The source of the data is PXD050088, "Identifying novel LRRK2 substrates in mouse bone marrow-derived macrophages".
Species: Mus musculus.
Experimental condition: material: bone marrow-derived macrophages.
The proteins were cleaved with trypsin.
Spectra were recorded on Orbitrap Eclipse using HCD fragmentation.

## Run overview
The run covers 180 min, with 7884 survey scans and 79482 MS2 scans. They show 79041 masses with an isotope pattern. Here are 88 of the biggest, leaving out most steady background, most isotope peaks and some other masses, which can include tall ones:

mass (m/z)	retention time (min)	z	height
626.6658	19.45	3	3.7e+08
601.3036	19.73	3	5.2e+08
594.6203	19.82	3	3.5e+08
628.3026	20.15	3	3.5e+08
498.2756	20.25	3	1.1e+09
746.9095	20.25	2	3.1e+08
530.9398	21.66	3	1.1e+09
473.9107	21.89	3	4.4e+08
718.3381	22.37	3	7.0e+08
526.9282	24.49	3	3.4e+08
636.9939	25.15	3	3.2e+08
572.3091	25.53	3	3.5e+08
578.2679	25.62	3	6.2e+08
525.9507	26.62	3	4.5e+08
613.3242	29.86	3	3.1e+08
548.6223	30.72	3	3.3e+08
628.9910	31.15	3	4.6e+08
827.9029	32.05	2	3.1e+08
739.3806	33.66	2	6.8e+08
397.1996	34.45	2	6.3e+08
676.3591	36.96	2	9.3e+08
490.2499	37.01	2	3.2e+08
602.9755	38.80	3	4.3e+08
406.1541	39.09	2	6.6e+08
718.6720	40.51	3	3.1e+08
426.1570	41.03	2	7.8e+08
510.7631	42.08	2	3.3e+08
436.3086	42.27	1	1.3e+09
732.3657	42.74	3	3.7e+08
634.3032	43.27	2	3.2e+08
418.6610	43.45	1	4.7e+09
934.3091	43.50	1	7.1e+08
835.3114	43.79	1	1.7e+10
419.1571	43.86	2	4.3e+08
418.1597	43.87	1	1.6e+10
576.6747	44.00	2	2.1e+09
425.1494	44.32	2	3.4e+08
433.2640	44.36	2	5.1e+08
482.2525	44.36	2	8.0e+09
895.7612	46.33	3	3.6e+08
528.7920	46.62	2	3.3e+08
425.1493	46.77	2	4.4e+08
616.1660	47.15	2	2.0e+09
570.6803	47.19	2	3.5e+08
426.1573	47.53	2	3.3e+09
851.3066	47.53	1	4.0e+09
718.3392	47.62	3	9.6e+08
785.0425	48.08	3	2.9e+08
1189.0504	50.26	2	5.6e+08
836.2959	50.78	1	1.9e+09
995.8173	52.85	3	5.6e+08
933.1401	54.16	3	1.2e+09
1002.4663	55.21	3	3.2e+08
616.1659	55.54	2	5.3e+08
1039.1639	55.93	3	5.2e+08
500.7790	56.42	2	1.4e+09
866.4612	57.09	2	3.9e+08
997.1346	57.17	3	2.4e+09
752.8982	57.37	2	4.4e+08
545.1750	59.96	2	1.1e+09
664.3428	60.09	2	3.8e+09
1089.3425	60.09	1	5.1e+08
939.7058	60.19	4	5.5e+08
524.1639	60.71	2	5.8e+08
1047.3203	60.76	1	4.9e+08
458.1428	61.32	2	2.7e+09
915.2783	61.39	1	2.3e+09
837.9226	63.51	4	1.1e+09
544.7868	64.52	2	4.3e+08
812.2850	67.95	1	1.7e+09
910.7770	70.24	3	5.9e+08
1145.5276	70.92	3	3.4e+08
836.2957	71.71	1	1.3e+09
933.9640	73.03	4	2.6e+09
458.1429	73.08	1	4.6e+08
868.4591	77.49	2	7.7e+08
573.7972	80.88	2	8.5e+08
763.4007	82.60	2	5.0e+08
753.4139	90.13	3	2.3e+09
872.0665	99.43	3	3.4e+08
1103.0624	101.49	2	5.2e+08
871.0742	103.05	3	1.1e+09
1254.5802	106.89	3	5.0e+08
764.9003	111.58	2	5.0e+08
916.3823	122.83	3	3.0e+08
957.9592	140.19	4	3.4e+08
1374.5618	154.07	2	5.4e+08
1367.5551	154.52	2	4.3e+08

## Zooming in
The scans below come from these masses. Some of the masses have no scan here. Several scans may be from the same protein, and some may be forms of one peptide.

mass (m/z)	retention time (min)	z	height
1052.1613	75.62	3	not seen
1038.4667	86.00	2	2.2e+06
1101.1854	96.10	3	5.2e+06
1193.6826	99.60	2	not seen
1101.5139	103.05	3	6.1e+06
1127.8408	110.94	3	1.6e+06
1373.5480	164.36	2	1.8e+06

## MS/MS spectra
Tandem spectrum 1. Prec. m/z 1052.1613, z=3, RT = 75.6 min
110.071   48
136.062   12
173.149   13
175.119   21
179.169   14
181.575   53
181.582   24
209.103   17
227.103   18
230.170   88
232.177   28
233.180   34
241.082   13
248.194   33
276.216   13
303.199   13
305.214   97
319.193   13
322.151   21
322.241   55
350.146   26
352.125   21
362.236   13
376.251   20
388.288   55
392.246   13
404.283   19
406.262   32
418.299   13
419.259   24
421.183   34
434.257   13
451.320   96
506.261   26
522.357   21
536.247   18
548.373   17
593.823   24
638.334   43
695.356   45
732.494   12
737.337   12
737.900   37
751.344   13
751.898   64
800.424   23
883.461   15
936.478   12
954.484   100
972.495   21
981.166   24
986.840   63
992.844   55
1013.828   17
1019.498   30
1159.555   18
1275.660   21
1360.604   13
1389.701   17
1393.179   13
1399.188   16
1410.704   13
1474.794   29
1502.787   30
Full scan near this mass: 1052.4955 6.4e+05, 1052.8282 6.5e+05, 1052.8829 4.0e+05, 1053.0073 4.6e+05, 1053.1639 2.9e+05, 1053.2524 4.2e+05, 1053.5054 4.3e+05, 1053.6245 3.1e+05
Peak labels: 110.07 imm(H), 305.21 intact tag, 350.15 internal PDH, 404.28 b1, 421.18 y4-18, 536.25 y5, 638.33 b10(2+), 695.36 b11(2+), 751.90 b12(2+), 800.42 b13(2+), 883.46 b15-98(2+), 1019.50 p-98(3+), 1275.66 b10, 1360.60 y14-98, 1389.70 b11, 1474.79 a12, 1502.79 b12
Rank 1: [+304.2071]-VVGGRENGSDNLPPS[+79.9663]PGSGDQTLPDHAP [likely]; [+304.2071]-VVGGRENGSDNLPPSPGS[+79.9663]GDQTLPDHAP [long shot]; [+304.2071]-VVGGRENGSDNLPPSPGSGDQT[+79.9663]LPDHAP [long shot]
Same sequence; the site is what is uncertain.

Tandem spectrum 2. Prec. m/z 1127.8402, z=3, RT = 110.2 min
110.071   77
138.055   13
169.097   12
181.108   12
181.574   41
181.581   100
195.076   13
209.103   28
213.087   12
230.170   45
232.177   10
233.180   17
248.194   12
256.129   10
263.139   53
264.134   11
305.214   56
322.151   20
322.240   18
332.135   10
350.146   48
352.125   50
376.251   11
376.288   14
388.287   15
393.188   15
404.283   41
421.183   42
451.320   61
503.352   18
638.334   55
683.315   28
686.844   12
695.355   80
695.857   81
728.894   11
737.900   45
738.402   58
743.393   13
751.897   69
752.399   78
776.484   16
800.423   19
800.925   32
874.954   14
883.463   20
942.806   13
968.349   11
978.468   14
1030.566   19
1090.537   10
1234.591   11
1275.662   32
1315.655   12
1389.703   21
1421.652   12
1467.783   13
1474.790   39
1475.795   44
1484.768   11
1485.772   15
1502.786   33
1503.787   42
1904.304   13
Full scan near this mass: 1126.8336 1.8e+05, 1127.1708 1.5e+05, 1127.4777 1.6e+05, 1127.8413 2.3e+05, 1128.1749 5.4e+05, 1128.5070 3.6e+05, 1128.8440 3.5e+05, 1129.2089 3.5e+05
Peak labels: 110.07 imm(H), 263.14 y2, 305.21 intact tag, 350.15 internal PDH, 376.29 a1, 404.28 b1, 421.18 internal PDHA, 503.35 b2, 638.33 b10(2+), 683.32 y6, 686.84 b11-17(2+), 695.36 b11(2+), 695.86 b11(2+) 13C, 751.90 b12(2+), 752.40 b12(2+) 13C, 800.42 b13(2+), 800.93 b13(2+) 13C, 883.46 b15-98(2+), 1275.66 b10, 1389.70 b11, 1474.79 a12, 1475.80 a12 13C, 1484.77 b12-18, 1485.77 b12-17, 1502.79 b12, 1503.79 b12 13C
Rank 1: [+304.2071]-VVGGRENGSDNLPPS[+79.9663]PGSGDQT[+79.9663]LPDHAPF [toss-up]; [+304.2071]-VVGGRENGSDNLPPS[+79.9663]PGS[+79.9663]GDQTLPDHAPF [toss-up]
Same sequence; the site is what is uncertain.

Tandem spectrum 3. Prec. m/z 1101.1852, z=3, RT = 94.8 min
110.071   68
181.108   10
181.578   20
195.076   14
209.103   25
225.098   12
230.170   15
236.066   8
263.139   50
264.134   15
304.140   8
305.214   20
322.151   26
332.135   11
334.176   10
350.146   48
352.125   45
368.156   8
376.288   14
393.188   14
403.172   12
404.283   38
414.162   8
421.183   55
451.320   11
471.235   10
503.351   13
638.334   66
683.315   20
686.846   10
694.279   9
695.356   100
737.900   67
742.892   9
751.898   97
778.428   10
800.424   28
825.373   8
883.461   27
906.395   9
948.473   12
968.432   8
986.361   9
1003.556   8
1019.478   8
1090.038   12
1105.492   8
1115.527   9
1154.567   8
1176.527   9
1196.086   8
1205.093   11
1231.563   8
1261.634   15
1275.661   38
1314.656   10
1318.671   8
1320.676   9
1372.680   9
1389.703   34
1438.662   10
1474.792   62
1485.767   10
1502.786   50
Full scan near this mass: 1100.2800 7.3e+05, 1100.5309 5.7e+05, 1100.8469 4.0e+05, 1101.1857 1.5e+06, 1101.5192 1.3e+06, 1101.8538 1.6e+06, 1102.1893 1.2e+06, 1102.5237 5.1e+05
Peak labels: 110.07 imm(H), 181.11 internal HA-28, 209.10 internal HA, 263.14 y2, 305.21 intact tag, 334.18 y3, 350.15 internal PDH, 376.29 a1, 404.28 b1, 414.16 internal PGSGD, 421.18 internal PDHA, 471.24 y4, 503.35 b2, 638.33 b10(2+), 683.32 y6, 686.85 b11-17(2+), 695.36 b11(2+), 742.89 b12-18(2+), 751.90 b12(2+), 800.42 b13(2+), 883.46 b15-98(2+), 1090.04 b20-98(2+), 1275.66 b10, 1372.68 b11-17, 1389.70 b11, 1438.66 y14, 1474.79 a12, 1485.77 b12-17, 1502.79 b12
Rank 1: [+304.2071]-VVGGRENGSDNLPPS[+79.9663]PGSGDQTLPDHAPF [very likely]

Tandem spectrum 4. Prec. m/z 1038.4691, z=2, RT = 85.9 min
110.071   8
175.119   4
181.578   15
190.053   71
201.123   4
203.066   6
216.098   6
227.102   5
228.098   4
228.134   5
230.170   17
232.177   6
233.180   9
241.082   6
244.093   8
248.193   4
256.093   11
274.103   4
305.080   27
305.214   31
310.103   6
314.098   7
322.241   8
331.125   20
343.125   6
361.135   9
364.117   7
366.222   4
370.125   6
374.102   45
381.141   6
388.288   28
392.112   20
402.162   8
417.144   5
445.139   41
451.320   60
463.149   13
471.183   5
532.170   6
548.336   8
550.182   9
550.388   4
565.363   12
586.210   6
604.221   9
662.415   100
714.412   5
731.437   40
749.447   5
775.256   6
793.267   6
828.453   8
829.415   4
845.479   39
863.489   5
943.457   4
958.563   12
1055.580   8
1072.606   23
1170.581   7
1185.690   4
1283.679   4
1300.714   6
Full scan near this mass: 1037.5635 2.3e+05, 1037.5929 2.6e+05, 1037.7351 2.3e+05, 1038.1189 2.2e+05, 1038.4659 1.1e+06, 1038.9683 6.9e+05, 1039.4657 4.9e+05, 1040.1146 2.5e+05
Peak labels: 190.05 b1, 203.07 internal DS, 216.10 internal SQ, 228.13 internal IN, 241.08 b2-64, 244.09 internal QD, 256.09 internal DSA-18, 274.10 internal DSA, 305.08 b2, 305.21 intact tag, 331.13 internal SQD, 361.14 internal DSAS, 364.12 a3, 374.10 b3-18, 392.11 b3, 402.16 internal ASQD, 445.14 b4-18, 451.32 y1, 463.15 b4, 532.17 b5-18, 548.34 y2-17, 550.18 b5, 565.36 y2, 662.42 y3, 731.44 y4-98, 775.26 b7-18, 793.27 b7, 829.42 y4, 845.48 y5-98, 943.46 y5, 958.56 y6-98, 1072.61 y7-98, 1170.58 y7, 1185.69 y8-98, 1283.68 y8, 1300.71 y9-98
Rank 1: [+42.0106]-M[+15.9949]DSASQDINLNS[+79.9663]PNK[+304.2071] [near certain]

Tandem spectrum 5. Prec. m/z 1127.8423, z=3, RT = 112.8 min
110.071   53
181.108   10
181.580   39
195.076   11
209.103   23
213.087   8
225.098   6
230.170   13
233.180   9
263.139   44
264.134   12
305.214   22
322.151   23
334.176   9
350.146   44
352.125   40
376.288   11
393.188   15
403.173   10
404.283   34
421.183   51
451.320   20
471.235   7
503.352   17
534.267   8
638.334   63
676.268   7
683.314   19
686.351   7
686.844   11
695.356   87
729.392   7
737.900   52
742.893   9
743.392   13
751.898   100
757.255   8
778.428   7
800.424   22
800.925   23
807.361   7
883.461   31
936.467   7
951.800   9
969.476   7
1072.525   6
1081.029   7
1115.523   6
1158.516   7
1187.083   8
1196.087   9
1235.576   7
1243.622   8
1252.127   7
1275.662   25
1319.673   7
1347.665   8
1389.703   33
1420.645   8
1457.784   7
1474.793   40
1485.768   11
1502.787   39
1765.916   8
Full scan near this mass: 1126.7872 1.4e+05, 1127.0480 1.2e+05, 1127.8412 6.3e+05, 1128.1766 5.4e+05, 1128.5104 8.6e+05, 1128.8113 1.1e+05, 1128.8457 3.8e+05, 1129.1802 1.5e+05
Peak labels: 110.07 imm(H), 181.11 internal HA-28, 209.10 internal HA, 213.09 internal PD, 263.14 y2, 305.21 intact tag, 334.18 y3, 350.15 internal PDH, 376.29 a1, 404.28 b1, 421.18 internal PDHA, 471.24 y4, 503.35 b2, 638.33 b10(2+), 683.31 y6, 686.35 b11-18(2+), 686.84 b11-17(2+), 695.36 b11(2+), 742.89 b12-18(2+), 743.39 b12-18(2+) 13C, 751.90 b12(2+), 800.42 b13(2+), 800.93 b13(2+) 13C, 883.46 b15-98(2+), 1275.66 b10, 1389.70 b11, 1420.65 y14-98, 1474.79 a12, 1485.77 b12-17, 1502.79 b12, 1765.92 b15-98
Rank 1: [+304.2071]-VVGGRENGSDNLPPS[+79.9663]PGSGDQT[+79.9663]LPDHAPF [toss-up]; [+304.2071]-VVGGRENGSDNLPPS[+79.9663]PGS[+79.9663]GDQTLPDHAPF [toss-up]
Same sequence; the site is what is uncertain.

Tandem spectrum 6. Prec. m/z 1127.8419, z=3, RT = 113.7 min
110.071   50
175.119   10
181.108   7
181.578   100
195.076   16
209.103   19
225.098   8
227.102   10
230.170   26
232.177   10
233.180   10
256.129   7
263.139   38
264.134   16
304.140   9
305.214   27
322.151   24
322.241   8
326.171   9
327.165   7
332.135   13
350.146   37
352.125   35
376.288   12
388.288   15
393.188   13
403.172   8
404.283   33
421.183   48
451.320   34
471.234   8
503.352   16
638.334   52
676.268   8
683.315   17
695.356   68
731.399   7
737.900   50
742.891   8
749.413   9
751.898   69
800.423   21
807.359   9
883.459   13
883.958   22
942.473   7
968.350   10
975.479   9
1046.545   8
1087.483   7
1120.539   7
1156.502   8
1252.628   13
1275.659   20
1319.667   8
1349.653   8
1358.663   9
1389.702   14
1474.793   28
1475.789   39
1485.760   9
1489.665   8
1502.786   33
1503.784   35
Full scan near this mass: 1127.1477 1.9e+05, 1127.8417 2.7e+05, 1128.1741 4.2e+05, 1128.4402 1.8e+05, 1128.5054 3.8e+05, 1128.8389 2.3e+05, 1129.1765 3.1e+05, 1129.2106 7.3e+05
Peak labels: 110.07 imm(H), 263.14 y2, 305.21 intact tag, 326.17 internal LPD, 350.15 internal PDH, 376.29 a1, 404.28 b1, 421.18 internal PDHA, 471.23 y4, 503.35 b2, 638.33 b10(2+), 683.32 y6, 695.36 b11(2+), 742.89 b12-18(2+), 751.90 b12(2+), 800.42 b13(2+), 883.46 b15-98(2+), 883.96 b15-98(2+) 13C, 1275.66 b10, 1349.65 b24-98(2+), 1389.70 b11, 1474.79 a12, 1475.79 a12 13C, 1485.76 b12-17, 1502.79 b12, 1503.78 b12 13C
Rank 1: [+304.2071]-VVGGRENGSDNLPPS[+79.9663]PGSGDQT[+79.9663]LPDHAPF [toss-up]; [+304.2071]-VVGGRENGSDNLPPS[+79.9663]PGS[+79.9663]GDQTLPDHAPF [toss-up]
Same sequence; the site is what is uncertain.

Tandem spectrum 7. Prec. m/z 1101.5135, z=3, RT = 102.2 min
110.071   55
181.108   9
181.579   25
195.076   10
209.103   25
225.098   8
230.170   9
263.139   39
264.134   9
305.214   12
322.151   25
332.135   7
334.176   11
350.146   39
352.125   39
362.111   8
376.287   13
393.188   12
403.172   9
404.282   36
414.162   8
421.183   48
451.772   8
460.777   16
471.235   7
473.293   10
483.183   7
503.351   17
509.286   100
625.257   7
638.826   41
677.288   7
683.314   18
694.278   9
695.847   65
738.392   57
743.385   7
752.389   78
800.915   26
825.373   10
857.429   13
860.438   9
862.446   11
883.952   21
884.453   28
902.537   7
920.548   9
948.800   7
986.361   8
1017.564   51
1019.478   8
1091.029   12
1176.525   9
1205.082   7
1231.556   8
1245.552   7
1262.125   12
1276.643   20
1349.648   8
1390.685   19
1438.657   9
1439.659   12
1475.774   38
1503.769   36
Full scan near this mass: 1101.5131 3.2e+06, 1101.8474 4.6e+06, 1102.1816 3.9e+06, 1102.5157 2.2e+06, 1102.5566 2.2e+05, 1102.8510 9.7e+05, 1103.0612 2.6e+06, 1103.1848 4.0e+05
Relative to scan 3, this peptide measures about 0.98 Da heavier. Shared peaks include that scan's b1, b2, y2, y3, y4, y6 and y14.
Peak labels: 110.07 imm(H), 263.14 y2, 305.21 intact tag, 334.18 y3, 350.15 internal PDH, 376.29 a1, 404.28 b1, 414.16 internal PGSGD, 421.18 internal PDHA, 451.77 b6(2+), 471.24 y4, 503.35 b2, 509.29 b7(2+), 683.31 y6, 743.39 b12-98(2+), 883.95 b15-98(2+), 884.45 b15-98(2+) 13C, 902.54 b6, 1017.56 b7, 1205.08 b22-98(2+), 1245.55 b22-17(2+), 1438.66 y14, 1439.66 y14 13C
Rank 1: [+304.2071]-VVGGREN[+0.9840]GS[+79.9663]DNLPPSPGSGDQTLPDHAPF [likely]

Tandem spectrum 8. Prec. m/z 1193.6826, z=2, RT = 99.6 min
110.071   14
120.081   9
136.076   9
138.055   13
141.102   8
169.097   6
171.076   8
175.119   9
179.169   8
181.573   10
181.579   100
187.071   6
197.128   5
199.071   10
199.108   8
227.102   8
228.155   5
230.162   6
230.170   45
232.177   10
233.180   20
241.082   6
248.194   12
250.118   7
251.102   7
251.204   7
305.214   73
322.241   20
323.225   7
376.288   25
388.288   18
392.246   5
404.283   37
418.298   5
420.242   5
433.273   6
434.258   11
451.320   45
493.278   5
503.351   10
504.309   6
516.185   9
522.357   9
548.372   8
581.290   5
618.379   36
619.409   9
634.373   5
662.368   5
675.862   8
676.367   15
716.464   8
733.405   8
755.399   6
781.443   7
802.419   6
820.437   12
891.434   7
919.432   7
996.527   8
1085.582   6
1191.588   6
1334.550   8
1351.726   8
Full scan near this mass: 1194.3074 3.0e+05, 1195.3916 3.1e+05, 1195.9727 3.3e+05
Peak labels: 305.21 intact tag, 376.29 a1, 404.28 b1, 451.32 y1, 522.36 y2, 634.37 a3, 662.37 b3
Rank 1: [+304.2071]-VEEEIVT[+79.9663]LRQVLAAK[+304.2071] [long shot]

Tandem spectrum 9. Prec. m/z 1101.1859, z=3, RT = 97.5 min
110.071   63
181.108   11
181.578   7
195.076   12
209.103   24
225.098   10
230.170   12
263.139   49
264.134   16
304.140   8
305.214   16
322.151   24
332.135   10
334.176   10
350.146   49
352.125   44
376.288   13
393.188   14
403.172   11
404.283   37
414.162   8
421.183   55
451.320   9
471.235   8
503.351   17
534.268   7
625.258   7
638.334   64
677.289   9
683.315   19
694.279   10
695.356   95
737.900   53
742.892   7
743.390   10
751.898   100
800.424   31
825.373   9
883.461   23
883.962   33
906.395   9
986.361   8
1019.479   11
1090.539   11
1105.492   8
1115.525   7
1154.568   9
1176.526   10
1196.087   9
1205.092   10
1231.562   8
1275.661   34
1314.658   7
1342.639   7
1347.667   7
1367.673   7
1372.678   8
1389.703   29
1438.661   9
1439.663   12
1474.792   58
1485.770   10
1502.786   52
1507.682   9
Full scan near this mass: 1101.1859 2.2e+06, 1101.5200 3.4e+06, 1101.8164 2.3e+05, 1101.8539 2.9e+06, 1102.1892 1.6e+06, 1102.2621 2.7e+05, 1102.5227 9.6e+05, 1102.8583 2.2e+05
Same precursor as scan 3, but 3 min later. Recurring here: scan 3's b12, b12(2+), b13(2+), y2, y3, y4, y6 and y14.
Peak labels: 110.07 imm(H), 181.11 internal HA-28, 209.10 internal HA, 263.14 y2, 305.21 intact tag, 334.18 y3, 350.15 internal PDH, 376.29 a1, 404.28 b1, 414.16 internal PGSGD, 421.18 internal PDHA, 471.24 y4, 503.35 b2, 638.33 b10(2+), 683.32 y6, 695.36 b11(2+), 742.89 b12-18(2+), 743.39 b12-17(2+), 751.90 b12(2+), 800.42 b13(2+), 883.46 b15-98(2+), 883.96 b15-98(2+) 13C, 1275.66 b10, 1372.68 b11-17, 1389.70 b11, 1438.66 y14, 1439.66 y14 13C, 1474.79 a12, 1485.77 b12-17, 1502.79 b12, 1507.68 y15-98
Rank 1: [+304.2071]-VVGGRENGSDNLPPS[+79.9663]PGSGDQTLPDHAPF [very likely]

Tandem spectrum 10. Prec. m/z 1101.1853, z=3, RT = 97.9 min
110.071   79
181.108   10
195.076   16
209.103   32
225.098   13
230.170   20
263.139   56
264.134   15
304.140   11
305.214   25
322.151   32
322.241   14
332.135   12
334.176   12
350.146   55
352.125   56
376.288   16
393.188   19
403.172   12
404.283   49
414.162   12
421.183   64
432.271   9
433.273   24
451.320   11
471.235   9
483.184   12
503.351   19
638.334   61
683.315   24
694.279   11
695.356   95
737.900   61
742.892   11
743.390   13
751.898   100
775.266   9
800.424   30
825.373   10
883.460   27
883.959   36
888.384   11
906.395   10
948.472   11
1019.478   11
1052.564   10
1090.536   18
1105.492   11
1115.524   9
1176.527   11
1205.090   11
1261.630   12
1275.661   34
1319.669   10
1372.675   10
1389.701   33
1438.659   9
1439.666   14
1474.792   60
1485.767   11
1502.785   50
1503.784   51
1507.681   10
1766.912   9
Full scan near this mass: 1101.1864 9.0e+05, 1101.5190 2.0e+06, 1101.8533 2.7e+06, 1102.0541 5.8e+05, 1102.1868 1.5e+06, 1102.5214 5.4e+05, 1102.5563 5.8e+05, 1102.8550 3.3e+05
The same precursor as scan 3, but 3 min later. The peaks in common include scan 3's b12, b12(2+), b13(2+), y2, y3, y4, y6 and y14.
Peak labels: 110.07 imm(H), 181.11 internal HA-28, 209.10 internal HA, 263.14 y2, 305.21 intact tag, 334.18 y3, 350.15 internal PDH, 376.29 a1, 404.28 b1, 414.16 internal PGSGD, 421.18 internal PDHA, 471.24 y4, 503.35 b2, 638.33 b10(2+), 683.32 y6, 695.36 b11(2+), 742.89 b12-18(2+), 743.39 b12-17(2+), 751.90 b12(2+), 800.42 b13(2+), 883.46 b15-98(2+), 883.96 b15-98(2+) 13C, 1275.66 b10, 1372.68 b11-17, 1389.70 b11, 1438.66 y14, 1439.67 y14 13C, 1474.79 a12, 1485.77 b12-17, 1502.79 b12, 1503.78 b12 13C, 1507.68 y15-98
Rank 1: [+304.2071]-VVGGRENGSDNLPPS[+79.9663]PGSGDQTLPDHAPF [very likely]

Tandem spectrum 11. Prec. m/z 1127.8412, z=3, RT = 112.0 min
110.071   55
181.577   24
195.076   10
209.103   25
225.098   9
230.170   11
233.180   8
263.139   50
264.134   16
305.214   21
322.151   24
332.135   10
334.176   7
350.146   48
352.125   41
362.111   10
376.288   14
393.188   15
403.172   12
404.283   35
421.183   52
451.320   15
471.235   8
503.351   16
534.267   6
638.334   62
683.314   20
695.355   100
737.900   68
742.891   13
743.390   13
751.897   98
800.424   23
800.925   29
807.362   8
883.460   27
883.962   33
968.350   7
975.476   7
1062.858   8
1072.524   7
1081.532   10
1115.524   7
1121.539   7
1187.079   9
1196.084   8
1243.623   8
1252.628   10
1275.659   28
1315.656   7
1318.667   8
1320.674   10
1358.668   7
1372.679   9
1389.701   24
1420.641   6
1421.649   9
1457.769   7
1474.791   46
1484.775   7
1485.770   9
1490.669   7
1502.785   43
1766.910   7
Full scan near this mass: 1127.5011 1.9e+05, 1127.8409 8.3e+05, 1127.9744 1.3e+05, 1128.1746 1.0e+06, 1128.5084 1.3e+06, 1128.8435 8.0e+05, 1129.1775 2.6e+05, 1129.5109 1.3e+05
Peak labels: 110.07 imm(H), 209.10 internal HA, 263.14 y2, 305.21 intact tag, 334.18 y3, 350.15 internal PDH, 362.11 internal PPS[+79.9663], 376.29 a1, 404.28 b1, 421.18 internal PDHA, 471.24 y4, 503.35 b2, 638.33 b10(2+), 683.31 y6, 695.36 b11(2+), 742.89 b12-18(2+), 743.39 b12-17(2+), 751.90 b12(2+), 800.42 b13(2+), 800.93 b13(2+) 13C, 883.46 b15-98(2+), 883.96 b15-98(2+) 13C, 1275.66 b10, 1372.68 b11-17, 1389.70 b11, 1420.64 y14-98, 1421.65 y14-98 13C, 1474.79 a12, 1484.78 b12-18, 1485.77 b12-17, 1502.79 b12
Rank 1: [+304.2071]-VVGGRENGSDNLPPS[+79.9663]PGSGDQT[+79.9663]LPDHAPF [toss-up]; [+304.2071]-VVGGRENGSDNLPPS[+79.9663]PGS[+79.9663]GDQTLPDHAPF [toss-up]
Same sequence; the site is what is uncertain.

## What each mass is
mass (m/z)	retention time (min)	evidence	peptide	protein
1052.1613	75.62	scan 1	[+304.2071]-VVGGRENGSDNLPPS[+79.9663]PGSGDQTLPDHAP (site uncertain)	Tpd52l2
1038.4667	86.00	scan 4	[+42.0106]-M[+15.9949]DSASQDINLNS[+79.9663]PNK[+304.2071]	Tpd52l2
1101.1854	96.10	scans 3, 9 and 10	[+304.2071]-VVGGRENGSDNLPPS[+79.9663]PGSGDQTLPDHAPF	Tpd52l2
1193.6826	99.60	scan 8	[+304.2071]-VEEEIVT[+79.9663]LRQVLAAK[+304.2071] (only a guess)	Tpd52l2, if the peptide is right
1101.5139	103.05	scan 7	[+304.2071]-VVGGREN[+0.9840]GS[+79.9663]DNLPPSPGSGDQTLPDHAPF (uncertain)	Tpd52l2, if the peptide is right
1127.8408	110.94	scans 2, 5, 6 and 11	[+304.2071]-VVGGRENGSDNLPPS[+79.9663]PGSGDQT[+79.9663]LPDHAPF (site uncertain)	Tpd52l2
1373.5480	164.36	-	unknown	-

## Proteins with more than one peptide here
- Scans 1, 2, 3, 4, 5, 6, 9, 10 and 11: 3 peptides of Tumor protein D54 (Tpd52l2, Q9CYZ2). These scans cover residues 1-15 and 192-220 of its 220 residues. Scans 7 and 8 may belong here too.